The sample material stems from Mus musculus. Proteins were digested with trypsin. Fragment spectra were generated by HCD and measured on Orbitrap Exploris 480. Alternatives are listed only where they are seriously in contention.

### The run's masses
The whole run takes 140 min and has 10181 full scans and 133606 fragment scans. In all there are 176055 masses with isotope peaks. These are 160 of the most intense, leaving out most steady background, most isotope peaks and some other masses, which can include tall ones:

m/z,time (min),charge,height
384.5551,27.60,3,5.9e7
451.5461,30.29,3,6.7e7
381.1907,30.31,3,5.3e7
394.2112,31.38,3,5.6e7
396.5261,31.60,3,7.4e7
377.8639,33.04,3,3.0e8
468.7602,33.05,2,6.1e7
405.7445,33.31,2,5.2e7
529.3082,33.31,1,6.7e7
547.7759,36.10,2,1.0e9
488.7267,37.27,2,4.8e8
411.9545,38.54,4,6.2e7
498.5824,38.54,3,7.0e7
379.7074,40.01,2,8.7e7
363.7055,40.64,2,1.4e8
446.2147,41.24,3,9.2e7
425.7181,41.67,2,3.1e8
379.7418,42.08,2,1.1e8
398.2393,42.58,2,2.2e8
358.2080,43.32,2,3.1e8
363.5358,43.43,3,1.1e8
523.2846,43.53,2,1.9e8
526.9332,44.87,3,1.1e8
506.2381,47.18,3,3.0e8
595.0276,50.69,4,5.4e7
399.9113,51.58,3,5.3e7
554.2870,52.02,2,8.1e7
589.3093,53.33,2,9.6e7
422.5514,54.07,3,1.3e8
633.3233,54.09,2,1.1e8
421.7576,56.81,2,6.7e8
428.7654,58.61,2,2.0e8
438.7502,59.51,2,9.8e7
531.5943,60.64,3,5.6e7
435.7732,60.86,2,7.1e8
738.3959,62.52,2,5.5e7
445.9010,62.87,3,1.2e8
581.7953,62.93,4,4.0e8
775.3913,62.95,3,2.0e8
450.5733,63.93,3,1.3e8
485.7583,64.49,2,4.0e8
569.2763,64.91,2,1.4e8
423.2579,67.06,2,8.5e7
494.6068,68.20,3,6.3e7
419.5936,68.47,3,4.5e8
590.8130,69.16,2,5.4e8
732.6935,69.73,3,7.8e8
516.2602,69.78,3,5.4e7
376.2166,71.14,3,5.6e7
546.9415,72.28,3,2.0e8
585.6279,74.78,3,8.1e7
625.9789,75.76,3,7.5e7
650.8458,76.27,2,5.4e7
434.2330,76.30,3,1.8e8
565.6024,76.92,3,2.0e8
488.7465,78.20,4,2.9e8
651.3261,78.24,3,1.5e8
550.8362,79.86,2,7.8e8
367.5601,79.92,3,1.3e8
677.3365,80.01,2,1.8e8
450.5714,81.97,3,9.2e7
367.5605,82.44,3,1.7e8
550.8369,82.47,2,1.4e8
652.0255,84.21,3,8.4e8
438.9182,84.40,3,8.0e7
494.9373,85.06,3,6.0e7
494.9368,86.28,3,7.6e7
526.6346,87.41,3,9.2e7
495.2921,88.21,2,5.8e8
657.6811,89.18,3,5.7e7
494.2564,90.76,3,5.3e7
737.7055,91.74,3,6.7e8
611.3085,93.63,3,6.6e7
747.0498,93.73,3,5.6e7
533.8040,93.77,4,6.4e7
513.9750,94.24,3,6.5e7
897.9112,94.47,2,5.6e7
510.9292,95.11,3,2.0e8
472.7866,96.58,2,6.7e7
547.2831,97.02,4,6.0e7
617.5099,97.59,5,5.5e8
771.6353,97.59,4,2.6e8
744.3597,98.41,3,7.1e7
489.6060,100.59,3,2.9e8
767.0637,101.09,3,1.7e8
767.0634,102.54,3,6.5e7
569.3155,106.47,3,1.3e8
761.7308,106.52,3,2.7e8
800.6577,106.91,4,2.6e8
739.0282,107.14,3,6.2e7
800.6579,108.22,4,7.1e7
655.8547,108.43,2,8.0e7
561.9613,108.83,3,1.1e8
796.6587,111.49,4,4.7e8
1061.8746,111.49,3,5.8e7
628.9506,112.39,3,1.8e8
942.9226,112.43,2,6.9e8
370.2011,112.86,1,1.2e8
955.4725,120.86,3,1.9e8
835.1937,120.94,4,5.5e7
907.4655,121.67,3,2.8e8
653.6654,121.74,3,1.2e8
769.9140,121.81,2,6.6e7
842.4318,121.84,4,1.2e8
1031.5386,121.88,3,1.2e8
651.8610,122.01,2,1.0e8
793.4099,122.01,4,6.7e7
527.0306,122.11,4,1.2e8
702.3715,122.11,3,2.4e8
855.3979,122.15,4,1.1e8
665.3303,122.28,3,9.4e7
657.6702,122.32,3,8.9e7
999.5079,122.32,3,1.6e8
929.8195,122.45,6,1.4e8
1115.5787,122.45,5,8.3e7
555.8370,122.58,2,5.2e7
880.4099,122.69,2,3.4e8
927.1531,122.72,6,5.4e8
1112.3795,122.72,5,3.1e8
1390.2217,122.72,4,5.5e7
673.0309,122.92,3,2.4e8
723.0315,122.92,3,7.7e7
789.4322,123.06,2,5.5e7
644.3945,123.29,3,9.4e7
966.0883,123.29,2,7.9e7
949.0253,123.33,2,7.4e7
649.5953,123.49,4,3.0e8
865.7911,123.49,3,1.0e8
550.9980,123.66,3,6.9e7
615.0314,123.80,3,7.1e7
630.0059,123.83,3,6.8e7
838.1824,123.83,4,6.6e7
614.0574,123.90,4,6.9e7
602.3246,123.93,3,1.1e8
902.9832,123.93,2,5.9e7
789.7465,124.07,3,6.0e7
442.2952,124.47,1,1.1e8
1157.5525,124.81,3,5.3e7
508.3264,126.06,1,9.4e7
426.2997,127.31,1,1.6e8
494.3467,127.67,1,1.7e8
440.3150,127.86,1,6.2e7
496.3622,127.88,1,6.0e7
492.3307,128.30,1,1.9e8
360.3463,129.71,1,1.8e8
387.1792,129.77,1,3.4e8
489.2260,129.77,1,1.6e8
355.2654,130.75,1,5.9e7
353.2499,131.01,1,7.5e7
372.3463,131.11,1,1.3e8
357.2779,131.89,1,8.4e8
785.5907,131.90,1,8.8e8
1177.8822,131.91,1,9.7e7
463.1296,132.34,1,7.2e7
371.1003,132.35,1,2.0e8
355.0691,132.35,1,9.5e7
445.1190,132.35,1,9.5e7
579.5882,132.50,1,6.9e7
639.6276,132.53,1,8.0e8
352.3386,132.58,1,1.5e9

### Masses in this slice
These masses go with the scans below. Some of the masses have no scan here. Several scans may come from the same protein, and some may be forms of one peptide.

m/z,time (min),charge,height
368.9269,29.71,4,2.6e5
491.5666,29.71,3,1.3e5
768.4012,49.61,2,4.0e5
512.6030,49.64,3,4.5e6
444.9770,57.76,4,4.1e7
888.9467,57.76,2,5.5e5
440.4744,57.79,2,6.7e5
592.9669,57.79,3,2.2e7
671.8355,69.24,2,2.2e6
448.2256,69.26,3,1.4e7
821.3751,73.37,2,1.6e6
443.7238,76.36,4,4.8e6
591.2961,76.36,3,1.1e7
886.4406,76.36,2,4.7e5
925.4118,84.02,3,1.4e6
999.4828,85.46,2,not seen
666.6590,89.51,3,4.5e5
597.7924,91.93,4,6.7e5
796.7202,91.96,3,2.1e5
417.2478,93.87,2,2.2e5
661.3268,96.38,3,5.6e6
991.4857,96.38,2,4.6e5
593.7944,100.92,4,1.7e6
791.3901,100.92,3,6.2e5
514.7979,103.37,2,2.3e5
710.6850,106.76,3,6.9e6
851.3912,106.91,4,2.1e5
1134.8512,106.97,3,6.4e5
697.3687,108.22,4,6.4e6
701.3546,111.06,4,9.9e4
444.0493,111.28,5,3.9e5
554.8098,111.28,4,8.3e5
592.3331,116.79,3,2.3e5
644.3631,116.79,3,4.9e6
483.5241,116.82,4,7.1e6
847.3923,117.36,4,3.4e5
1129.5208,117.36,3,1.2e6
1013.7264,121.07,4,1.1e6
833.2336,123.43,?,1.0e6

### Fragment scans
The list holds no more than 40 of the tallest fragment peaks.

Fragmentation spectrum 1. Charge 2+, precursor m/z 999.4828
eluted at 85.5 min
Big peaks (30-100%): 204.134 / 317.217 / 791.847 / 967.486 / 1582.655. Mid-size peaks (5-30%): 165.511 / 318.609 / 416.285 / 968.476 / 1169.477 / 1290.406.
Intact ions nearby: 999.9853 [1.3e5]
Ions assigned: 204.134 -> y2, 317.217 -> y3, 416.285 -> y4, 791.847 -> b14 2+, 967.486 -> prec-CH4SO 2+, 1169.477 -> b10, 1582.655 -> b14
Match: SRSDVTM[+15.9949]NFDVENAVLGK
P(correct): 60%

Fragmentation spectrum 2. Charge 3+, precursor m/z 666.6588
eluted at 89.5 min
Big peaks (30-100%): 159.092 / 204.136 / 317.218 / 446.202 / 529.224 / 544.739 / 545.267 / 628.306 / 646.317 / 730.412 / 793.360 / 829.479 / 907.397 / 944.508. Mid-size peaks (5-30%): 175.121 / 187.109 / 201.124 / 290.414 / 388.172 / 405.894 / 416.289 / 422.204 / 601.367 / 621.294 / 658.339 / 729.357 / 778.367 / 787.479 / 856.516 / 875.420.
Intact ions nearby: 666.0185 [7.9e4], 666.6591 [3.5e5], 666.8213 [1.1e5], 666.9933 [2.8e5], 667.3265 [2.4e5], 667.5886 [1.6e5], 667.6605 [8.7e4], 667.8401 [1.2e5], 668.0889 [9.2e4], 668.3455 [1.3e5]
Ions assigned: 187.109 -> y2-NH3, 201.124 -> int(VT), 204.136 -> y2, 317.218 -> y3, 388.172 -> b7-H2O 2+, 416.289 -> y4, 446.202 -> b4, 545.267 -> b5, 601.367 -> y6, 628.306 -> b6-H2O, 646.317 -> b6, 729.357 -> b7-CH4SO, 730.412 -> y7, 793.360 -> b7, 829.479 -> y8, 907.397 -> b8, 944.508 -> y9
Match: SRSDVTM[+15.9949]NFDVENAVLGK
P(correct): 99%

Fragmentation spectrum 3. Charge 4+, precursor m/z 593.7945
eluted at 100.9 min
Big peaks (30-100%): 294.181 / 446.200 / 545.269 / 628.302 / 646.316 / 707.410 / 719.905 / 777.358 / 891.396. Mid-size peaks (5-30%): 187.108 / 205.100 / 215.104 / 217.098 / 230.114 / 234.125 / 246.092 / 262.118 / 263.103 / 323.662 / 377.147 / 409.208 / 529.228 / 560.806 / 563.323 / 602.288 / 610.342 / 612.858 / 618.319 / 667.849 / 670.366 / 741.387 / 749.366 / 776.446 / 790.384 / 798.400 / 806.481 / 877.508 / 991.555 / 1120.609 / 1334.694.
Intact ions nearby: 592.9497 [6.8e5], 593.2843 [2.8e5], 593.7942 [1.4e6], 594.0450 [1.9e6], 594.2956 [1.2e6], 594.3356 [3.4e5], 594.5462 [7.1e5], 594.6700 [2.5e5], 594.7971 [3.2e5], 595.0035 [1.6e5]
Relative to scan 2, the neutral mass is about 374.19 Da heavier. Recurring here: that scan's b4, b5 and b6.
Ions assigned: 187.108 -> int(DV-CO), 215.104 -> int(DV), 234.125 -> int(NF-CO), 246.092 -> int(MN), 262.118 -> int(NF), 263.103 -> int(FD), 294.181 -> y2, 323.662 -> b6 2+, 377.147 -> int(NFD), 409.208 -> y3, 446.200 -> b4, 545.269 -> b5, 560.806 -> y10 2+, 610.342 -> y11 2+, 618.319 -> a6, 628.302 -> b6-H2O, 646.316 -> b6, 667.849 -> y12 2+, 707.410 -> y6, 741.387 -> y13 2+, 749.366 -> a7, 777.358 -> b7, 798.400 -> y14 2+, 806.481 -> y7, 877.508 -> y8, 891.396 -> b8, 991.555 -> y9, 1120.609 -> y10, 1334.694 -> y12
Match: SRSDVTMNFDVENAVLGKDFK
P(correct): 99%

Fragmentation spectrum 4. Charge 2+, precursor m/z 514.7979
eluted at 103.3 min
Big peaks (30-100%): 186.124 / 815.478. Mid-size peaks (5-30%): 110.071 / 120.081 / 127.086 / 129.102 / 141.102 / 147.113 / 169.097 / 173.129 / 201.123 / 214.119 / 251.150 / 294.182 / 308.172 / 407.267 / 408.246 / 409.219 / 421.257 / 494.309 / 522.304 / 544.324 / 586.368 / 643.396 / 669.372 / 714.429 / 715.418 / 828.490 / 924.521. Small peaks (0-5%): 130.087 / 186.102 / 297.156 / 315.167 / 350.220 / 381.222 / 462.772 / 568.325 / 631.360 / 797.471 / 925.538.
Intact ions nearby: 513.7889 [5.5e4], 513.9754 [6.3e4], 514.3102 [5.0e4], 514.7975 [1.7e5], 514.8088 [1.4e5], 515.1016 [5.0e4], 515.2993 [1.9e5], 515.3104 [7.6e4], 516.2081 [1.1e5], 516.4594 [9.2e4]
Ions assigned: 110.071 -> H immonium, 120.081 -> F immonium, 129.102 -> y1-H2O, 130.087 -> y1-NH3, 147.113 -> y1, 173.129 -> int(VT-CO), 186.124 -> a2, 201.123 -> int(VT), 214.119 -> b2, 251.150 -> int(HL), 294.182 -> y2, 297.156 -> b3-H2O, 308.172 -> int(AVH), 315.167 -> b3, 350.220 -> int(VHL), 407.267 -> y3, 408.246 -> y7 2+, 409.219 -> int(TAVH), 421.257 -> int(AVHL), 544.324 -> y4, 643.396 -> y5, 714.429 -> y6, 797.471 -> y7-H2O, 815.478 -> y7
Match: NVTAVHLFK
P(correct): 99%

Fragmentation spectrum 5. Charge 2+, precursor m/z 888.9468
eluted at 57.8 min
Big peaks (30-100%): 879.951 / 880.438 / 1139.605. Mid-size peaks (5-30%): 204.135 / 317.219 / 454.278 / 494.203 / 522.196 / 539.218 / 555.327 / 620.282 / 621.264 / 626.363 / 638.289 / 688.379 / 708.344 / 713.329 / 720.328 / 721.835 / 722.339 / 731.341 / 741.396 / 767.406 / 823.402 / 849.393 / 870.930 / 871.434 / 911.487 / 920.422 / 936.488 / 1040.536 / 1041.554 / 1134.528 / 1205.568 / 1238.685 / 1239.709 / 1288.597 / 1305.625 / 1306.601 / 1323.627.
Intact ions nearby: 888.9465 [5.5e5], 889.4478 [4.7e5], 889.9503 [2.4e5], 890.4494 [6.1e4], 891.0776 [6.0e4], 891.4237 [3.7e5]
Ions assigned: 204.135 -> y2, 317.219 -> y3, 454.278 -> y4, 522.196 -> b5-NH3, 539.218 -> b5, 555.327 -> y5, 620.282 -> b6-H2O, 621.264 -> b6-NH3, 626.363 -> y6, 638.289 -> b6, 688.379 -> y13 2+, 720.328 -> b7-NH3, 721.835 -> b14-H2O 2+, 722.339 -> b14-NH3 2+, 741.396 -> y7, 767.406 -> y15 2+, 879.951 -> prec-H2O 2+, 880.438 -> prec-NH3 2+, 911.487 -> y9, 920.422 -> b9-NH3, 1040.536 -> y10, 1134.528 -> b11-NH3, 1139.605 -> y11, 1238.685 -> y12, 1305.625 -> b13-H2O, 1306.601 -> b13-NH3, 1323.627 -> b13
Match: QDGTHVVEAVDATHIGK
P(correct): 99%

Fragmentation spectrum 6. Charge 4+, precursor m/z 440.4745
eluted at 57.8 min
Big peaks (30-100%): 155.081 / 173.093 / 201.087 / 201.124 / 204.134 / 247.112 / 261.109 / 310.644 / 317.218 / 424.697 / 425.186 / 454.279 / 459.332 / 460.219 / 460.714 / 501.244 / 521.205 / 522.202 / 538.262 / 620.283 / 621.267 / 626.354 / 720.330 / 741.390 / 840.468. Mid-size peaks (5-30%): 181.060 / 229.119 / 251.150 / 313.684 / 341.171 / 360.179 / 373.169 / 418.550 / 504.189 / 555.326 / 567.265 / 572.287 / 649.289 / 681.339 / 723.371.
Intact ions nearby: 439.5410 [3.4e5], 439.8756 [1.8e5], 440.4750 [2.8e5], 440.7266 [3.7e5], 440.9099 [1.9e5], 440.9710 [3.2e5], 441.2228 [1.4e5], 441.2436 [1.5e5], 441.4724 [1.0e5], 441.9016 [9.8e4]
Relative to scan 5, the neutral mass is about 18.01 Da lighter. Recurring here: that scan's y2, y3, y4, y5, y6 and y7.
Ions assigned: 155.081 -> int(AT-H2O), 173.093 -> int(AT), 204.134 -> y2, 251.150 -> int(HI), 261.109 -> b5-H2O 2+, 310.644 -> b6-H2O 2+, 313.684 -> y6 2+, 317.218 -> y3, 360.179 -> b7-H2O 2+, 424.697 -> b8 2+, 454.279 -> y4, 460.219 -> b9 2+, 501.244 -> b10-NH3 2+, 521.205 -> b5-H2O, 522.202 -> b5-NH3, 538.262 -> b16 3+, 555.326 -> y5, 567.265 -> b11 2+, 620.283 -> b6-H2O, 621.267 -> b6-NH3, 626.354 -> y6, 720.330 -> b7-NH3, 723.371 -> y7-H2O, 741.390 -> y7, 840.468 -> y8
Match: QDGTHVVE[-18.0106]AVDATHIGK
P(correct): 60%
Runners-up: QDGT[-18.0106]HVVEAVDATHIGK (prob. 20%); QD[-18.0106]GTHVVEAVDATHIGK (prob. 10%)

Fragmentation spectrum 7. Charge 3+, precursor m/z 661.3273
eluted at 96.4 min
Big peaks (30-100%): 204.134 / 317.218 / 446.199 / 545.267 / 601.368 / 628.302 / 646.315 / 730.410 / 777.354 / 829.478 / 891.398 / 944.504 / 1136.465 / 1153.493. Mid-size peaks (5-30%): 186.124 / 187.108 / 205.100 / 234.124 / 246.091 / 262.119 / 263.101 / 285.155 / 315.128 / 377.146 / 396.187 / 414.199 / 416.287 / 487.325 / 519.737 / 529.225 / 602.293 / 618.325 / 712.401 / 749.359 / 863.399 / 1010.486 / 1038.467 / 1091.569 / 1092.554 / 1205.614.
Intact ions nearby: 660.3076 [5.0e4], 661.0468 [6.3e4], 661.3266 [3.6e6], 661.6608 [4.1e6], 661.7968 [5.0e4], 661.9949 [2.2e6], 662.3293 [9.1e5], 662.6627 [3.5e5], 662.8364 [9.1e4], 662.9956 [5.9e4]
Relative to scan 2, the neutral mass is about 15.99 Da lighter. Recurring here: scan 2's b6, y2, y3, y4, y6, y7, y8 and y9. Shifted by that mass: scan 2's b7 to 777.354, b8 to 891.398.
Ions assigned: 186.124 -> y2-H2O, 187.108 -> y2-NH3, 204.134 -> y2, 234.124 -> int(NF-CO), 246.091 -> int(MN), 262.119 -> int(NF), 263.101 -> int(FD), 285.155 -> int(NAV), 315.128 -> int(ENA), 317.218 -> y3, 377.146 -> int(NFD), 414.199 -> int(VENA), 416.287 -> y4, 446.199 -> b4, 487.325 -> y5, 519.737 -> b9 2+, 545.267 -> b5, 601.368 -> y6, 618.325 -> a6, 628.302 -> b6-H2O, 646.315 -> b6, 712.401 -> y7-H2O, 730.410 -> y7, 749.359 -> a7, 777.354 -> b7, 829.478 -> y8, 863.399 -> a8, 891.398 -> b8, 944.504 -> y9, 1038.467 -> b9, 1091.569 -> y10, 1136.465 -> b10-NH3, 1153.493 -> b10, 1205.614 -> y11
Match: SRSDVTMNFDVENAVLGK
P(correct): 99%

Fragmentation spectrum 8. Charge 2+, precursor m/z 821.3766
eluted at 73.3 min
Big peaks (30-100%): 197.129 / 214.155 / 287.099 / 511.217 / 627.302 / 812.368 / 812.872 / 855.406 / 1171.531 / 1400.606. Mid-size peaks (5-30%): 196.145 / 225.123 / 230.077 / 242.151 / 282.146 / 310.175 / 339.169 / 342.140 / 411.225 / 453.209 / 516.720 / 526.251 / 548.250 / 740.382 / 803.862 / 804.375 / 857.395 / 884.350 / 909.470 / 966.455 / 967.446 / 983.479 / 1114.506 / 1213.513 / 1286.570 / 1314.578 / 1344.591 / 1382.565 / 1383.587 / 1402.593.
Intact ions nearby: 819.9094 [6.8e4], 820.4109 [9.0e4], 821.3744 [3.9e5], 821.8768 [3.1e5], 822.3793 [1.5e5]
Ions assigned: 214.155 -> a2, 225.123 -> b2-NH3, 230.077 -> int(GGD), 242.151 -> b2, 282.146 -> b3-NH3, 287.099 -> int(GGDG), 310.175 -> y2, 339.169 -> b4-NH3, 411.225 -> y3, 453.209 -> b5-H2O, 511.217 -> b6-NH3, 526.251 -> y4, 627.302 -> y5, 740.382 -> y6, 812.368 -> prec-H2O 2+, 812.872 -> prec-NH3 2+, 855.406 -> y7, 884.350 -> b9-H2O, 966.455 -> y8-NH3, 983.479 -> y8, 1114.506 -> y9, 1171.531 -> y10, 1213.513 -> b12-H2O, 1286.570 -> y11, 1314.578 -> b13-H2O, 1382.565 -> y13-H2O, 1383.587 -> y13-NH3, 1400.606 -> y13
Match: QIGGDGMQDITDTYK
P(correct): 99%

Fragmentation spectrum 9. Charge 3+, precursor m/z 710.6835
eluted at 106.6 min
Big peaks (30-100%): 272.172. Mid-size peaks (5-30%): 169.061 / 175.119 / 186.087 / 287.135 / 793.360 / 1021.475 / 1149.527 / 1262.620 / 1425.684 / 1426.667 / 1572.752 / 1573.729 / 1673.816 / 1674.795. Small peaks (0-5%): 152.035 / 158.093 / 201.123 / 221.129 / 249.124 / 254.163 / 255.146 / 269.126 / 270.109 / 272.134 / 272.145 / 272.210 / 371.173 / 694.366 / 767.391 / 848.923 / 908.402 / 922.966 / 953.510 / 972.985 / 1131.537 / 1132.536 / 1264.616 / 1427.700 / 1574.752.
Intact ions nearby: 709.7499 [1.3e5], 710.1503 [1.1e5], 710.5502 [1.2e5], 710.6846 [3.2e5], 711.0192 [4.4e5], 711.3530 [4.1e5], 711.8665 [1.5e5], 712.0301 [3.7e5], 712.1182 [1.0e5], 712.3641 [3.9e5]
Ions assigned: 158.093 -> a2, 169.061 -> b2-NH3, 175.119 -> y1, 186.087 -> b2, 221.129 -> int(TF-CO), 249.124 -> int(TF), 254.163 -> y2-H2O, 255.146 -> y2-NH3, 269.126 -> b3-H2O, 270.109 -> b3-NH3, 272.172 -> y2, 287.135 -> b3, 767.391 -> y12 2+, 848.923 -> y13 2+, 972.985 -> y15 2+
Match: GQTFYIQIDFNRPYDPR
P(correct): 90%

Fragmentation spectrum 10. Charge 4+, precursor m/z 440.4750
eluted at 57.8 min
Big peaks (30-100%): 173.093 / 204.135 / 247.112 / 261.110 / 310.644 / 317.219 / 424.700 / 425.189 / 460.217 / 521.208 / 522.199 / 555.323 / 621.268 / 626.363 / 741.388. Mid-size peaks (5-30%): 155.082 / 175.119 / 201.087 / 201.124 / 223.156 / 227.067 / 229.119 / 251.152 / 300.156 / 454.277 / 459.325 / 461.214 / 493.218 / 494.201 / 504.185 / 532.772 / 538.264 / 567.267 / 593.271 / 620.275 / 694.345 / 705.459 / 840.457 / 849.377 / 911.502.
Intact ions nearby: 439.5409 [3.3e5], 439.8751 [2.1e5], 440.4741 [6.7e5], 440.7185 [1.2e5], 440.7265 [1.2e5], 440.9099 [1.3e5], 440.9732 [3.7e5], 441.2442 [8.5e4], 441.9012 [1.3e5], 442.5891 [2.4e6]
Ions assigned: 155.082 -> int(AT-H2O), 173.093 -> int(AT), 201.087 -> int(EA), 201.124 -> int(VE-CO), 204.135 -> y2, 223.156 -> int(HI-CO), 227.067 -> b2-NH3, 229.119 -> int(VE), 251.152 -> int(HI), 261.110 -> b5 2+, 300.156 -> int(VEA), 310.644 -> b6 2+, 317.219 -> y3, 424.700 -> b8 2+, 454.277 -> y4, 460.217 -> b9 2+, 493.218 -> a5, 504.185 -> b5-NH3, 521.208 -> b5, 538.264 -> b16 3+, 555.323 -> y5, 567.267 -> b11 2+, 620.275 -> b6, 626.363 -> y6, 741.388 -> y7, 840.457 -> y8, 911.502 -> y9
Match: QDGT[-18.0106]HVVEAVDATHIGK
P(correct): 45%
Runners-up: QDGTHVVE[-18.0106]AVDATHIGK (prob. 35%); QD[-18.0106]GTHVVEAVDATHIGK (prob. 5%)

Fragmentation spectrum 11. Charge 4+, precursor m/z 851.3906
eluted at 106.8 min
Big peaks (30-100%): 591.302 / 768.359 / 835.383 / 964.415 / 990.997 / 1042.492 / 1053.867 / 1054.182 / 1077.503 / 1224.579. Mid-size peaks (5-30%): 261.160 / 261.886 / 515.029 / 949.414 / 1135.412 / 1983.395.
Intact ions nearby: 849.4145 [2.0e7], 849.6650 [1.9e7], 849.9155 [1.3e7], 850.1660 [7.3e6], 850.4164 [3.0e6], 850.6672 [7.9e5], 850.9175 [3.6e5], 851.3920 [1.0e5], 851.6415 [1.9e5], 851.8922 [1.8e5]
Ions assigned: 591.302 -> b5, 835.383 -> y8, 964.415 -> y9, 1077.503 -> y10, 1224.579 -> y11
Match: VITNYFSAHDNDANLQM[+15.9949]DIFLEEDGNVSSK
P(correct): 60%

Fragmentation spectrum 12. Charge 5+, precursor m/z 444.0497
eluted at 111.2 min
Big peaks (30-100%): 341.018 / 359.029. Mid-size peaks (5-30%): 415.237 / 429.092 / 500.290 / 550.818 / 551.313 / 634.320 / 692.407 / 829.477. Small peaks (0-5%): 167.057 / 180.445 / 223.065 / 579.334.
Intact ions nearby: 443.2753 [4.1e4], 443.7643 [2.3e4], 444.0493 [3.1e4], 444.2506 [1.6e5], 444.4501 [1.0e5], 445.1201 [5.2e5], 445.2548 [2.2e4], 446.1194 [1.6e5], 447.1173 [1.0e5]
Ions assigned: 415.237 -> y6 2+, 500.290 -> y8 2+, 550.818 -> y9 2+, 579.334 -> y4, 692.407 -> y5, 829.477 -> y6
Match: GVNLKDYLNVTAVHLFKER
P(correct): 90%

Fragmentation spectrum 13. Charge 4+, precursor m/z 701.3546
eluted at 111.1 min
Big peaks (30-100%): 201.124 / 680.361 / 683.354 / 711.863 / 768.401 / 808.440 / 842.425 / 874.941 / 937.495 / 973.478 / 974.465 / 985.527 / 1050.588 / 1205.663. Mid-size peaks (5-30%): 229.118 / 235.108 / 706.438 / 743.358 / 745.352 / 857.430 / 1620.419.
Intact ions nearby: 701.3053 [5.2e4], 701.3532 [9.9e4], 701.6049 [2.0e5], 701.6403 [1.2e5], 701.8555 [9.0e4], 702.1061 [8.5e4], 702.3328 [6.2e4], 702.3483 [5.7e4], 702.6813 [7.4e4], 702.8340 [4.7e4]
Ions assigned: 201.124 -> int(DL-CO), 229.118 -> int(DL), 235.108 -> int(YA), 680.361 -> y6, 683.354 -> y12 2+, 711.863 -> y13 2+, 745.352 -> b7, 768.401 -> y14 2+, 937.495 -> y8, 973.478 -> b9, 1050.588 -> y9
Match: VMKGVDDLDFFIGDEAIEKPTYATK
P(correct): 90%

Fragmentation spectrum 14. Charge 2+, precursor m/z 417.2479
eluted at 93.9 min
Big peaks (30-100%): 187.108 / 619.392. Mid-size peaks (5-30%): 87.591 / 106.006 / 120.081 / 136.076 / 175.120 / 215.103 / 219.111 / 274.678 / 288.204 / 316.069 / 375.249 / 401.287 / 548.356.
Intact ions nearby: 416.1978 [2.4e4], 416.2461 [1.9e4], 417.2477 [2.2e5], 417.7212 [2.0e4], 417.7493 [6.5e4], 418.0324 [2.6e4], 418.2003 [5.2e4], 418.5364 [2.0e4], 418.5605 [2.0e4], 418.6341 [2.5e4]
Ions assigned: 120.081 -> F immonium, 175.120 -> y1, 187.108 -> a2, 215.103 -> b2, 219.111 -> int(AF), 274.678 -> y4 2+, 288.204 -> y2, 401.287 -> y3, 548.356 -> y4, 619.392 -> y5
Match: DVAFLLR
P(correct): 99%

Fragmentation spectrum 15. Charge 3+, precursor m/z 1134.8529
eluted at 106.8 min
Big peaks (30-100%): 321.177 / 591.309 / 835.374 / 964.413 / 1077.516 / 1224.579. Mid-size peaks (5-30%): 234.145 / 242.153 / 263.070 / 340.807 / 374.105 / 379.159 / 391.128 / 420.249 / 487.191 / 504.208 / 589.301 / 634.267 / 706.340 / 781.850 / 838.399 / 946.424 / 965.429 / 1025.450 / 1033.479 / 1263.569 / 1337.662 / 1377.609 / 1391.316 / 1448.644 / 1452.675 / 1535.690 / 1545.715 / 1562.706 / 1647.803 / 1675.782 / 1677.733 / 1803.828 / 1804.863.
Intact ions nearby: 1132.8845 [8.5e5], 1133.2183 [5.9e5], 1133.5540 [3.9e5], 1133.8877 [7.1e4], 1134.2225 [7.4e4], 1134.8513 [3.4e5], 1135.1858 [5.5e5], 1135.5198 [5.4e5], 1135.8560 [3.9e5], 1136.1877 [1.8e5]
Ions assigned: 234.145 -> y2, 263.070 -> int(M[+15.9949]D), 321.177 -> y3, 379.159 -> int(TNY), 391.128 -> int(QM[+15.9949]D), 420.249 -> y4, 591.309 -> b5, 706.340 -> y7, 781.850 -> b14 2+, 835.374 -> y8, 838.399 -> b15 2+, 946.424 -> y9-H2O, 964.413 -> y9, 1077.516 -> y10, 1224.579 -> y11, 1337.662 -> y12, 1377.609 -> b12, 1448.644 -> b13, 1452.675 -> y13, 1562.706 -> b14, 1675.782 -> b15, 1803.828 -> b16
Match: VITNYFSAHDNDANLQM[+15.9949]DIFLEEDGNVSSK
P(correct): 99%

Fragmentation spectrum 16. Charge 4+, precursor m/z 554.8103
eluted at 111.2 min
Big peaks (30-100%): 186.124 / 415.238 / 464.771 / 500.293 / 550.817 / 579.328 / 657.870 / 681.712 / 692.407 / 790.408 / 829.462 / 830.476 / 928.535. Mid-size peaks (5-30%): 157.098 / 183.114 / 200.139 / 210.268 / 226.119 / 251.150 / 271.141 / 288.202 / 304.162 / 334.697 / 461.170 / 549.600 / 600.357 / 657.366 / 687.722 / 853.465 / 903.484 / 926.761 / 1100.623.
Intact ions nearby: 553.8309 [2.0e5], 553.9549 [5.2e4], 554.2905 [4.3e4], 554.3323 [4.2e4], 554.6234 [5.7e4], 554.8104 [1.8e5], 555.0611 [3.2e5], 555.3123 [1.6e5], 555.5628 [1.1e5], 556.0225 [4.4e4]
The same neutral mass as scan 12, in a different charge state and at about the same time. The peaks in common include that scan's y4, y5, y6, y6 2+, y8 2+ and y9 2+.
Ions assigned: 157.098 -> b2, 251.150 -> int(HL), 271.141 -> b3, 304.162 -> y2, 415.238 -> y6 2+, 464.771 -> y7 2+, 500.293 -> y8 2+, 550.817 -> y9 2+, 579.328 -> y4, 600.357 -> y10 2+, 657.366 -> y11 2+, 657.870 -> y11 2+ 13C, 692.407 -> y5, 790.408 -> b7, 829.462 -> y6, 903.484 -> b8, 928.535 -> y7, 1100.623 -> y9
Match: GVNLKDYLNVTAVHLFKER
P(correct): 99%

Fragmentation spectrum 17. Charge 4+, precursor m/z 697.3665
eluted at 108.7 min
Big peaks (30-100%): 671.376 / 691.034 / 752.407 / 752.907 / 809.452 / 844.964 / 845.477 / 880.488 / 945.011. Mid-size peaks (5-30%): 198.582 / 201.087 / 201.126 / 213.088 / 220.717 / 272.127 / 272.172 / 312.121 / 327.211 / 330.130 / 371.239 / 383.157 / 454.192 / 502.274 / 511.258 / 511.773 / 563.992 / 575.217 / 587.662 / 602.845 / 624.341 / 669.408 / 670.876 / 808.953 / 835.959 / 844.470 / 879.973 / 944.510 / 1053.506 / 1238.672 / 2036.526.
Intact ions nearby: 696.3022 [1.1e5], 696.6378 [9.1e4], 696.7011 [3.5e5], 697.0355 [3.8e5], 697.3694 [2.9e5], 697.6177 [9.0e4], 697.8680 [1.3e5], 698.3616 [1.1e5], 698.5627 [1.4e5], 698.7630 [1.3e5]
Ions assigned: 272.172 -> y2, 327.211 -> b3, 371.239 -> y3, 511.258 -> b10 2+, 669.408 -> y6, 1238.672 -> y11
Match: RAVPPNNSNAAEVDLPTEELQGLVPR
P(correct): 60%

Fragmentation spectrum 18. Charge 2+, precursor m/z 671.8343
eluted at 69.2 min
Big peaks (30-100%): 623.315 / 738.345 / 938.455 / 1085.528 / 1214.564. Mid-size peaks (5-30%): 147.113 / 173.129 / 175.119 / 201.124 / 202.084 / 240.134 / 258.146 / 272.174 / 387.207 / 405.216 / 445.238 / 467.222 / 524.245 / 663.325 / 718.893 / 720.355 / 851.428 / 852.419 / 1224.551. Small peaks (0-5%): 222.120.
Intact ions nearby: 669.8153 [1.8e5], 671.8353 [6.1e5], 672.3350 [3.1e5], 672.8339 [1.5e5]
Ions assigned: 173.129 -> int(SI-CO), 175.119 -> y1, 201.124 -> int(SI), 240.134 -> b2-H2O, 258.146 -> b2, 387.207 -> b3-H2O, 405.216 -> b3, 467.222 -> y3, 524.245 -> y4, 623.315 -> y5, 663.325 -> prec-NH3 2+, 720.355 -> b6, 738.345 -> y6, 851.428 -> y7, 938.455 -> y8, 1085.528 -> y9, 1214.564 -> y10
Match: KEFSIDVGYER
P(correct): 99%

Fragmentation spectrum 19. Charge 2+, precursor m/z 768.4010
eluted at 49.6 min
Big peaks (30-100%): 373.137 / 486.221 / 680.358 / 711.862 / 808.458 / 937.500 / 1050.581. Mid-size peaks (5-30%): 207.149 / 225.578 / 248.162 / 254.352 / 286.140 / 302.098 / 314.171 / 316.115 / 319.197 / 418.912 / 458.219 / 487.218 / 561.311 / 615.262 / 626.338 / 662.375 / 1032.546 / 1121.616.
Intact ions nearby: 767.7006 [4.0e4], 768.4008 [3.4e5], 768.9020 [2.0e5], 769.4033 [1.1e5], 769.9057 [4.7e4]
Compared with scan 13, this peptide measures about 1266.60 Da lighter. Shared peaks include scan 13's y6, y8, y9 and y13 2+.
Ions assigned: 248.162 -> y2, 286.140 -> b3, 302.098 -> int(GDE), 314.171 -> int(EAI), 316.115 -> int(DEA), 319.197 -> y3, 373.137 -> int(GDEA), 486.221 -> b5, 561.311 -> y10 2+, 680.358 -> y6, 711.862 -> y13 2+, 808.458 -> y7, 937.500 -> y8, 1050.581 -> y9, 1121.616 -> y10
Match: IGDEAIEKPTYATK
P(correct): 99%

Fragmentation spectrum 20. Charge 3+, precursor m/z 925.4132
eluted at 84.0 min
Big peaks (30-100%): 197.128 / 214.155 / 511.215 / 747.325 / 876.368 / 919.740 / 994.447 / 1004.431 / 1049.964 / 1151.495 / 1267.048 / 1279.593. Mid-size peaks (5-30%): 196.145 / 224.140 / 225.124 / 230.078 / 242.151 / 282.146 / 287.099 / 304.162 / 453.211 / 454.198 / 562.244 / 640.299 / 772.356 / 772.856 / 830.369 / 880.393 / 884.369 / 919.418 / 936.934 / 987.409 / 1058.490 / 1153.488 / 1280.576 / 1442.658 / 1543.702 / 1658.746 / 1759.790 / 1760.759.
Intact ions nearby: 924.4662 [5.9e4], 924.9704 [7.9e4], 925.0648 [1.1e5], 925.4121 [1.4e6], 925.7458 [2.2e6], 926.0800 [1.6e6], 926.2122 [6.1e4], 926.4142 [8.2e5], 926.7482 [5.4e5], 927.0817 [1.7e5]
Against scan 8, the neutral mass is about 1132.48 Da heavier. Shared peaks include that scan's b2. Shifted by that mass: that scan's y2 to 1442.658 (y11 here), y3 to 1543.702 (y12 here), y4 to 1658.746 (y13 here), y5 to 1759.790 (y14 here).
Ions assigned: 214.155 -> a2, 224.140 -> b2-H2O, 225.124 -> b2-NH3, 230.078 -> int(GGD), 242.151 -> b2, 282.146 -> b3-NH3, 287.099 -> int(GGDG), 304.162 -> y2, 453.211 -> b5-H2O, 454.198 -> b5-NH3, 511.215 -> b6-NH3, 562.244 -> y4, 640.299 -> y10 2+, 747.325 -> y6, 772.356 -> y12 2+, 772.856 -> y12 2+ 13C, 876.368 -> y7, 880.393 -> y14 2+, 919.418 -> prec-H2O 3+, 919.740 -> prec-NH3 3+, 936.934 -> y15 2+, 987.409 -> y8-NH3, 994.447 -> y16 2+, 1004.431 -> y8, 1049.964 -> y17-NH3 2+, 1058.490 -> y17 2+, 1151.495 -> y9, 1267.048 -> y22 2+, 1279.593 -> y10, 1442.658 -> y11, 1543.702 -> y12, 1658.746 -> y13, 1759.790 -> y14
Match: QIGGDGMQDITDTYKFQEGQEEER
P(correct): 99%

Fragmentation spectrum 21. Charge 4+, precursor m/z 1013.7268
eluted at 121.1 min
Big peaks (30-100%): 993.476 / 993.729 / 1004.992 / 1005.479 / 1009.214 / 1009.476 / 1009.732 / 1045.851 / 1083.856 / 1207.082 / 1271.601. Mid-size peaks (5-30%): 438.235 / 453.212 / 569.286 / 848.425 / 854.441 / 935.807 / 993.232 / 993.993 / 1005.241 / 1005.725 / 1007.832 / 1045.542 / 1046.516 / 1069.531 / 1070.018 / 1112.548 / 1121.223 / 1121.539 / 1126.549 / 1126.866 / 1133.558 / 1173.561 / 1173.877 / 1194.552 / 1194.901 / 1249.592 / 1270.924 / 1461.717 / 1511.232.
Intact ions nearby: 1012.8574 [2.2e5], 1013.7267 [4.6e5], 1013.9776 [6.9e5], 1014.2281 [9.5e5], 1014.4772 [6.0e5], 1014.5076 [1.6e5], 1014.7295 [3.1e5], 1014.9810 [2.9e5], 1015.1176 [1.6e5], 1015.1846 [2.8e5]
Ions assigned: 438.235 -> y4, 453.212 -> b5-H2O, 569.286 -> y5, 854.441 -> y8, 935.807 -> y24 3+, 1004.992 -> y18 2+, 1007.832 -> y26 3+, 1009.214 -> prec-H2O 4+, 1009.476 -> prec-NH3 4+, 1009.732 -> prec-NH3 4+ 13C, 1069.531 -> y19 2+, 1083.856 -> y28 3+, 1126.549 -> y29 3+, 1133.558 -> y20 2+, 1194.552 -> y31 3+, 1207.082 -> y21 2+, 1270.924 -> y34 3+, 1511.232 -> y26 2+
Match: QIGGDGM[+15.9949]QDITDTYKFQEGQEEERLALETALMYGAK
P(correct): 90%

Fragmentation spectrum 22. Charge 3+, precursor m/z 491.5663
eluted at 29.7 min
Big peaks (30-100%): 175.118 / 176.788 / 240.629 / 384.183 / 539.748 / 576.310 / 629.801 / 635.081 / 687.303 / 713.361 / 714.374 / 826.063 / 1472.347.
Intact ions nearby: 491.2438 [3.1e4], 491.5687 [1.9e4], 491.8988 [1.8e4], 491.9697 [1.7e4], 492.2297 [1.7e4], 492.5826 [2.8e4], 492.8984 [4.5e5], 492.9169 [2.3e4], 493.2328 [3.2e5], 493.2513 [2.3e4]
Ions assigned: 175.118 -> y1, 539.748 -> y10-NH3 2+, 576.310 -> y5, 629.801 -> y11 2+, 687.303 -> y12 2+, 713.361 -> y6
Match: VDYTSGHHSISNR
P(correct): 90%

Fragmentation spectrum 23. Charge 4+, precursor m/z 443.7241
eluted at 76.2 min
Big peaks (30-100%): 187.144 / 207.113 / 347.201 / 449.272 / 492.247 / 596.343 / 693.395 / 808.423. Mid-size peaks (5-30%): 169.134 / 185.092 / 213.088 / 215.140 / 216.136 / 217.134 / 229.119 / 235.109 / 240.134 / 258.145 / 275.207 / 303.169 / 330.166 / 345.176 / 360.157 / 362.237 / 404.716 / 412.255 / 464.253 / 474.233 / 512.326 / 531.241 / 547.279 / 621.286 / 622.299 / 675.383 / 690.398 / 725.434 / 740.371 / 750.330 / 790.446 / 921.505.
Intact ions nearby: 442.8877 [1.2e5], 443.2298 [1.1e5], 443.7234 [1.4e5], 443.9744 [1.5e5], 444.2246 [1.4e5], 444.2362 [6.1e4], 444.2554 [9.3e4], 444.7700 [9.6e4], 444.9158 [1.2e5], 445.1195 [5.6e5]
Ions assigned: 185.092 -> int(DP-CO), 187.144 -> int(TL-CO), 207.113 -> int(SF-CO), 213.088 -> int(DP), 215.140 -> int(TL), 216.136 -> y4-H2O 2+, 229.119 -> int(LD), 235.109 -> int(SF), 240.134 -> b2-H2O, 258.145 -> b2, 275.207 -> y2, 303.169 -> int(SSK), 330.166 -> int(TLD), 345.176 -> b3, 347.201 -> y6 2+, 360.157 -> int(DPF), 362.237 -> y3, 404.716 -> y7 2+, 449.272 -> y4, 464.253 -> a4, 474.233 -> b4-H2O, 492.247 -> b4, 531.241 -> b9-H2O 2+, 596.343 -> y5, 621.286 -> b5, 675.383 -> y6-H2O, 693.395 -> y6, 750.330 -> b6, 808.423 -> y7, 921.505 -> y8
Match: KESFEETLDPFSSKK
P(correct): 99%

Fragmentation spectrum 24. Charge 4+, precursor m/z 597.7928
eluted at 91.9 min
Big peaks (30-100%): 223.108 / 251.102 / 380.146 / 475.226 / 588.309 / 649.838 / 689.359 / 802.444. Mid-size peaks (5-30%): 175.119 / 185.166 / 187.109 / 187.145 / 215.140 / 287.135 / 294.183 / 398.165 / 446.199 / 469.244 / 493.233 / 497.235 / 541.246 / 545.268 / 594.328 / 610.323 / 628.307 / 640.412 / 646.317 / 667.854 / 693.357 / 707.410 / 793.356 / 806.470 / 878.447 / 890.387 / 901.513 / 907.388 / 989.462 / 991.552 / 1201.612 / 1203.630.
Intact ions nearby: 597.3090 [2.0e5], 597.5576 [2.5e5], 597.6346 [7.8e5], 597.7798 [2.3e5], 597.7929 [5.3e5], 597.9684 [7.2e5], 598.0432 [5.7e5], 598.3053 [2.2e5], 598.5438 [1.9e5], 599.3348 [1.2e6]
Relative to scan 3, the neutral mass is about 15.99 Da heavier. Recurring here: scan 3's b4, b5, b6, y2, y6, y7, y9 and y12 2+. Moved by the same mass: scan 3's b7 to 793.356, b8 to 907.388.
Ions assigned: 294.183 -> y2, 446.199 -> b4, 545.268 -> b5, 594.328 -> y5, 628.307 -> b6-H2O, 646.317 -> b6, 667.854 -> y12 2+, 707.410 -> y6, 793.356 -> b7, 806.470 -> y7, 907.388 -> b8, 991.552 -> y9
Match: SRSDVTM[+15.9949]NFDVENAVLGKDFK
P(correct): 99%

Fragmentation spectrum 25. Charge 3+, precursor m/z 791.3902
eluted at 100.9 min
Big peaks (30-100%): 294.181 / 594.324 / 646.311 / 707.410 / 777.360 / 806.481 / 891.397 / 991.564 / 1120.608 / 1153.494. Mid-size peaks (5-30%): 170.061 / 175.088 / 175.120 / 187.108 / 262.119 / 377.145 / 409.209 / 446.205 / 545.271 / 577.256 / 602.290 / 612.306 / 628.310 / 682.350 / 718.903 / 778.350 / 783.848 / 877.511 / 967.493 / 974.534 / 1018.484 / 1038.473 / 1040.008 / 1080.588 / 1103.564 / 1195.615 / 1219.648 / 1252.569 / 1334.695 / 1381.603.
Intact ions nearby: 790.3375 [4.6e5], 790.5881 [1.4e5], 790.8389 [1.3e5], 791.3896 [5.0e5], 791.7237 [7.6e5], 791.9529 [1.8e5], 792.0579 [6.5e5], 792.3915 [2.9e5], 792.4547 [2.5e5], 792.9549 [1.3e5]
Same neutral mass as scan 3, in a different charge state and at about the same time. The peaks in common include that scan's y2, y3, y6, y7, y8, y9, y10 and y12.
Ions assigned: 262.119 -> int(NF), 294.181 -> y2, 377.145 -> int(NFD), 409.209 -> y3, 446.205 -> b4, 545.271 -> b5, 577.256 -> b10 2+, 594.324 -> y5, 628.310 -> b6-H2O, 646.311 -> b6, 707.410 -> y6, 777.360 -> b7, 783.848 -> b14 2+, 806.481 -> y7, 877.511 -> y8, 891.397 -> b8, 974.534 -> y9-NH3, 991.564 -> y9, 1038.473 -> b9, 1040.008 -> b19 2+, 1103.564 -> y10-NH3, 1120.608 -> y10, 1153.494 -> b10, 1219.648 -> y11, 1252.569 -> b11, 1334.695 -> y12, 1381.603 -> b12
Match: SRSDVTMNFDVENAVLGKDFK
P(correct): 99%

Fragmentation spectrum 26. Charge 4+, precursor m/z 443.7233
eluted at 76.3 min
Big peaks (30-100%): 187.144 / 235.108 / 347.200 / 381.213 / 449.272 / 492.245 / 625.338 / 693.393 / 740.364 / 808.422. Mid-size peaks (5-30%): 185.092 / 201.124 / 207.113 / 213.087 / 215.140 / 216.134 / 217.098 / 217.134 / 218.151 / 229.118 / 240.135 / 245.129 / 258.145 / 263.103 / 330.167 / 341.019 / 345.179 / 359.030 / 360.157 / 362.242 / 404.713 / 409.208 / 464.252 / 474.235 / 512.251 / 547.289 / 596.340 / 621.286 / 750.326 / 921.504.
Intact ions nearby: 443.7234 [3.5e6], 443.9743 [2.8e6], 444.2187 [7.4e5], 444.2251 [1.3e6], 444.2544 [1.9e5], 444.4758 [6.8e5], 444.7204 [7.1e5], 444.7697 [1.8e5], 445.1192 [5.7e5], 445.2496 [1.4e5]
The same precursor as scan 23 and at about the same time. Shared peaks include scan 23's y3, y4, y5, y6, y6 2+, y7, y7 2+ and y8.
Ions assigned: 185.092 -> int(DP-CO), 187.144 -> int(TL-CO), 201.124 -> int(LD-CO), 207.113 -> int(SF-CO), 213.087 -> int(DP), 215.140 -> int(TL), 216.134 -> y4-H2O 2+, 217.098 -> int(SF-H2O), 217.134 -> int(PF-CO), 229.118 -> int(LD), 235.108 -> int(SF), 240.135 -> b2-H2O, 245.129 -> int(PF), 258.145 -> b2, 330.167 -> int(TLD), 345.179 -> b3, 347.200 -> y6 2+, 360.157 -> int(DPF), 362.242 -> y3, 404.713 -> y7 2+, 449.272 -> y4, 464.252 -> a4, 474.235 -> b4-H2O, 492.245 -> b4, 547.289 -> int(PFSSK), 596.340 -> y5, 621.286 -> b5, 693.393 -> y6, 750.326 -> b6, 808.422 -> y7, 921.504 -> y8
Match: KESFEETLDPFSSKK
P(correct): 99%

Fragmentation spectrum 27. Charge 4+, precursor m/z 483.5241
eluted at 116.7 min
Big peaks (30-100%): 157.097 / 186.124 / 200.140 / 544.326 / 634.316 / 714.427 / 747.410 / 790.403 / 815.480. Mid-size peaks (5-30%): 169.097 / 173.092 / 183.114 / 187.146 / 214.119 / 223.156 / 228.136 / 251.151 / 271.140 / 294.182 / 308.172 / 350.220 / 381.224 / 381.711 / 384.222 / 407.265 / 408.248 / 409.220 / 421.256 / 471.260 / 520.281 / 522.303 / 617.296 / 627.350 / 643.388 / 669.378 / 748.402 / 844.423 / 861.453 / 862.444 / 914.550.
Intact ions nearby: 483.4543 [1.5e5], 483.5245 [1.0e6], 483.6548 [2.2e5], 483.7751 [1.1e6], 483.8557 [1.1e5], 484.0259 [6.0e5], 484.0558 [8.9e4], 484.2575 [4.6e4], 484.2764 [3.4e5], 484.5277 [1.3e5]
Against scan 16, the neutral mass is about 285.14 Da lighter. The peaks in common include scan 16's b2, b3 and b7. Moved by the same mass: scan 16's y4 to 294.182 (y2 here), y5 to 407.265 (y3 here), y6 to 544.326 (y4 here), y7 to 643.388 (y5 here), y9 to 815.480 (y7 here).
Ions assigned: 157.097 -> b2, 173.092 -> int(TA), 186.124 -> int(VN-CO), 200.140 -> int(NL-CO), 214.119 -> int(VN), 223.156 -> int(HL-CO), 228.136 -> int(NL), 251.151 -> int(HL), 271.140 -> b3, 294.182 -> y2, 308.172 -> int(AVH), 350.220 -> int(VHL), 381.224 -> y10 3+, 384.222 -> b4, 407.265 -> y3, 408.248 -> y7 2+, 409.220 -> int(TAVH), 421.256 -> int(AVHL), 471.260 -> int(NLKD), 544.326 -> y4, 627.350 -> b6, 643.388 -> y5, 714.427 -> y6, 790.403 -> b7, 815.480 -> y7, 914.550 -> y8
Match: GVNLKDYLNVTAVHLFK
P(correct): 99%

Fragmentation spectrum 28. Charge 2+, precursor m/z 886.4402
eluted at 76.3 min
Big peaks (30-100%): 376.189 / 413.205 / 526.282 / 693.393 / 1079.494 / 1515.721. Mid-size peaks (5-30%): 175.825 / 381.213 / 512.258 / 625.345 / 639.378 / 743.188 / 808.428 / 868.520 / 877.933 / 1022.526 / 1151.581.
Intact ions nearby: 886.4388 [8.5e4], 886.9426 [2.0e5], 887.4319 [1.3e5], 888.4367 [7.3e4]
Ions assigned: 693.393 -> y6, 808.428 -> y7, 877.933 -> prec-NH3 2+, 1079.494 -> b9, 1151.581 -> y10
Match: KESFEETLDPFSSKK
P(correct): 60%

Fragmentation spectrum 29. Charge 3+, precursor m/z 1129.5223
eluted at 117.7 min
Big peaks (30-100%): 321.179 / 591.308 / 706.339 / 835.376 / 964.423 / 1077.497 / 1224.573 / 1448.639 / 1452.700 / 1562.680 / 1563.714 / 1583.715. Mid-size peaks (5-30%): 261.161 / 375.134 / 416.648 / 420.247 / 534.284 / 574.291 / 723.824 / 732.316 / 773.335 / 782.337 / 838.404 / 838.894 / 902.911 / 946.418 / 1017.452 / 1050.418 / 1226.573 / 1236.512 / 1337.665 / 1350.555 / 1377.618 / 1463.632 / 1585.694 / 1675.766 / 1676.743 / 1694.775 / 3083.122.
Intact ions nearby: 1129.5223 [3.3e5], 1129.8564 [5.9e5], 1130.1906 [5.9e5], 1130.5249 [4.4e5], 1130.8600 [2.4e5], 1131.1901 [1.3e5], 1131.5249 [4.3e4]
Relative to scan 15, this peptide measures about 15.99 Da lighter. Recurring here: scan 15's y4, y7, y8, y9, y10, y11, y12 and y13.
Ions assigned: 261.161 -> int(IF), 321.179 -> y3, 375.134 -> int(QMD), 420.247 -> y4, 534.284 -> y5, 574.291 -> b5-NH3, 591.308 -> b5, 706.339 -> y7, 773.335 -> b14-NH3 2+, 835.376 -> y8, 838.404 -> b15 2+, 946.418 -> y9-H2O, 964.423 -> y9, 1077.497 -> y10, 1224.573 -> y11, 1337.665 -> y12, 1377.618 -> b12, 1448.639 -> b13, 1452.700 -> y13, 1562.680 -> b14, 1583.715 -> y14, 1675.766 -> b15, 1694.775 -> y15-NH3
Match: VITNYFSAHDNDANLQMDIFLEEDGNVSSK
P(correct): 99%

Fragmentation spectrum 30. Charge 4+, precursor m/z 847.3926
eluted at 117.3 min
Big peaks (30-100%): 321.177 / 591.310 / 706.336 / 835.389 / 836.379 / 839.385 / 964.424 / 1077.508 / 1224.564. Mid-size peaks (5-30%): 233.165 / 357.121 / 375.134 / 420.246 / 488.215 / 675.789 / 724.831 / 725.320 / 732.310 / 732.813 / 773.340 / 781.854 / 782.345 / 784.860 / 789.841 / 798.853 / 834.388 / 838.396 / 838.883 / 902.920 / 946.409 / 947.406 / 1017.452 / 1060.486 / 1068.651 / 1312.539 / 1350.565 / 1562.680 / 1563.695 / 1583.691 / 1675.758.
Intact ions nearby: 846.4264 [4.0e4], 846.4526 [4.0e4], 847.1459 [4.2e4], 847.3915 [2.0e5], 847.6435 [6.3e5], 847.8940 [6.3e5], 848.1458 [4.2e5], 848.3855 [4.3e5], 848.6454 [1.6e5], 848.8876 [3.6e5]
The same neutral mass as scan 29, in a different charge state and at about the same time. Shared peaks include that scan's b15 2+, y3, y4, y7, y8, y9, y10 and y11.
Ions assigned: 321.177 -> y3, 375.134 -> int(QMD), 420.246 -> y4, 488.215 -> int(LQMD), 591.310 -> b5, 706.336 -> y7, 724.831 -> b13 2+, 773.340 -> b14-NH3 2+, 781.854 -> b14 2+, 835.389 -> y8, 838.396 -> b15 2+, 946.409 -> y9-H2O, 947.406 -> y9-NH3, 964.424 -> y9, 1060.486 -> y10-NH3, 1077.508 -> y10, 1224.564 -> y11, 1562.680 -> b14, 1563.695 -> b14 13C, 1675.758 -> b15
Match: VITNYFSAHDNDANLQMDIFLEEDGNVSSK
P(correct): 90%

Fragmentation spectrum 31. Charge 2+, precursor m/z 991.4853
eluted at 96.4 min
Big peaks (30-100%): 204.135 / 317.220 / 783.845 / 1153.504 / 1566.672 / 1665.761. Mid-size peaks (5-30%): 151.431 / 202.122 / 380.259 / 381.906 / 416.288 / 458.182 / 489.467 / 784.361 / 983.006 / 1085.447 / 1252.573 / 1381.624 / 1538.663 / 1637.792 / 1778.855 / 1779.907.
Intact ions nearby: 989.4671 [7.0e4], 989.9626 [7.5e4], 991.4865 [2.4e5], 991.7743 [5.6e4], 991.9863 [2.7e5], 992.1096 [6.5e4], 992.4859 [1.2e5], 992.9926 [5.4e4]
The same neutral mass as scan 7, in a different charge state and at about the same time. Recurring here: that scan's b10, y2, y3 and y4.
Ions assigned: 204.135 -> y2, 317.220 -> y3, 416.288 -> y4, 783.845 -> b14 2+, 1153.504 -> b10, 1252.573 -> b11, 1381.624 -> b12, 1566.672 -> b14, 1665.761 -> b15, 1778.855 -> b16
Match: SRSDVTMNFDVENAVLGK
P(correct): 90%

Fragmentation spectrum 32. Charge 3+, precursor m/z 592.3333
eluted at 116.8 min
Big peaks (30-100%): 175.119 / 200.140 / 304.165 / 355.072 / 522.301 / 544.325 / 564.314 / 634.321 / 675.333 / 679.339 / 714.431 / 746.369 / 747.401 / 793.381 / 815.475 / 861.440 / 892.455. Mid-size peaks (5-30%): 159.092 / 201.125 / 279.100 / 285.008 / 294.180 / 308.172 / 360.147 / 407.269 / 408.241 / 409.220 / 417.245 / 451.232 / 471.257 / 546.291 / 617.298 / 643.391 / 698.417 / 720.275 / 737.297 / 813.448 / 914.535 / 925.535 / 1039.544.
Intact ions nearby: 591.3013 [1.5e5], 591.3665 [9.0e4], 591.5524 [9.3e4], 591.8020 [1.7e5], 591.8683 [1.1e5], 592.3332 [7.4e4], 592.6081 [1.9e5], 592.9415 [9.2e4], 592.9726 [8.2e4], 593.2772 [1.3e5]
Against scan 27, the neutral mass is about 156.09 Da lighter. The peaks in common include that scan's y2, y3, y4, y5, y6, y7, y7 2+ and y8. Shifted by that mass: that scan's b6 to 471.257 (b4 here), b7 to 634.321 (b5 here).
Ions assigned: 200.140 -> a2, 294.180 -> y2, 308.172 -> int(AVH), 407.269 -> y3, 408.241 -> y7 2+, 409.220 -> int(TAVH), 471.257 -> b4, 544.325 -> y4, 617.298 -> b5-NH3, 634.321 -> b5, 643.391 -> y5, 714.431 -> y6, 747.401 -> b6, 815.475 -> y7, 861.440 -> b7, 914.535 -> y8
Match: NLKDYLNVTAVHLFK
P(correct): 99%

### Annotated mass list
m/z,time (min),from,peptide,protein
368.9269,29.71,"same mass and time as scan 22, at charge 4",VDYTSGHHSISNR,Arsk
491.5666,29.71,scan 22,VDYTSGHHSISNR,Arsk
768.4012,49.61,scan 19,IGDEAIEKPTYATK,Actr3
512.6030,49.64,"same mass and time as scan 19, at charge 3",IGDEAIEKPTYATK,Actr3
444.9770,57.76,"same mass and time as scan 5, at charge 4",QDGTHVVEAVDATHIGK,F13a1
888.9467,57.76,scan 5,QDGTHVVEAVDATHIGK,F13a1
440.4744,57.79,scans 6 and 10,QDGTHVVE[-18.0106]AVDATHIGK (site uncertain),F13a1
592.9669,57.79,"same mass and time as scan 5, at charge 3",QDGTHVVEAVDATHIGK,F13a1
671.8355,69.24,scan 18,KEFSIDVGYER,Actr3
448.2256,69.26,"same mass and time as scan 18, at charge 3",KEFSIDVGYER,Actr3
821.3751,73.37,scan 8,QIGGDGMQDITDTYK,F13a1
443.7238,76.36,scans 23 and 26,KESFEETLDPFSSKK,F13a1
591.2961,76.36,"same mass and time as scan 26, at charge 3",KESFEETLDPFSSKK,F13a1
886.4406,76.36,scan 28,KESFEETLDPFSSKK (uncertain),"F13a1, if the peptide is right"
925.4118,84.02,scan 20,QIGGDGMQDITDTYKFQEGQEEER,F13a1
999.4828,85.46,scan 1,SRSDVTM[+15.9949]NFDVENAVLGK (uncertain),"F13a1, if the peptide is right"
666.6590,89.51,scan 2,SRSDVTM[+15.9949]NFDVENAVLGK,F13a1
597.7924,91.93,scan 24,SRSDVTM[+15.9949]NFDVENAVLGKDFK,F13a1
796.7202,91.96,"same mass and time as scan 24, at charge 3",SRSDVTM[+15.9949]NFDVENAVLGKDFK,F13a1
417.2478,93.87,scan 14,DVAFLLR,Arsk
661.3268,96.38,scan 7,SRSDVTMNFDVENAVLGK,F13a1
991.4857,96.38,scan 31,SRSDVTMNFDVENAVLGK,F13a1
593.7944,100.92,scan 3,SRSDVTMNFDVENAVLGKDFK,F13a1
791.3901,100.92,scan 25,SRSDVTMNFDVENAVLGKDFK,F13a1
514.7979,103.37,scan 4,NVTAVHLFK,F13a1
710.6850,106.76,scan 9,GQTFYIQIDFNRPYDPR,F13a1
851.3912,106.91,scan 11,VITNYFSAHDNDANLQM[+15.9949]DIFLEEDGNVSSK (uncertain),"F13a1, if the peptide is right"
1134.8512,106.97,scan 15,VITNYFSAHDNDANLQM[+15.9949]DIFLEEDGNVSSK,F13a1
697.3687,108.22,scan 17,RAVPPNNSNAAEVDLPTEELQGLVPR (uncertain),"F13a1, if the peptide is right"
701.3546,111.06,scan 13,VMKGVDDLDFFIGDEAIEKPTYATK,Actr3
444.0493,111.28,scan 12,GVNLKDYLNVTAVHLFKER,F13a1
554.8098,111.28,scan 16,GVNLKDYLNVTAVHLFKER,F13a1
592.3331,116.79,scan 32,NLKDYLNVTAVHLFK,F13a1
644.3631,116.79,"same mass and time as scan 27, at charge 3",GVNLKDYLNVTAVHLFK,F13a1
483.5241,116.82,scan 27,GVNLKDYLNVTAVHLFK,F13a1
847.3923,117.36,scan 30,VITNYFSAHDNDANLQMDIFLEEDGNVSSK,F13a1
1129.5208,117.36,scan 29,VITNYFSAHDNDANLQMDIFLEEDGNVSSK,F13a1
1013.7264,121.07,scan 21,QIGGDGM[+15.9949]QDITDTYKFQEGQEEERLALETALMYGAK,F13a1
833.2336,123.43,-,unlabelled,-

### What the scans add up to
- Scans 2, 3, 4, 5, 6, 7, 8, 9, 10, 12, 15, 16, 20, 21, 23, 24, 25, 26, 27, 29, 30, 31 and 32: 13 peptides of Coagulation factor XIII A chain (F13a1, Q8BH61). These scans cover residues 39-57, 80-96, 335-364, 447-463, 469-504, 515-535 and 571-585 of its 732 residues. Scans 1, 11, 17 and 28 may belong here too.
- Scans 13, 18 and 19: 3 peptides of Actin-related protein 3 (Actr3, Q99JY9). These scans cover residues 51-75 and 265-275 of its 418 residues.
- Scans 14 and 22: 2 peptides of Arylsulfatase K (Arsk, Q9D2L1). These scans cover residues 129-141 and 148-154 of its 553 residues.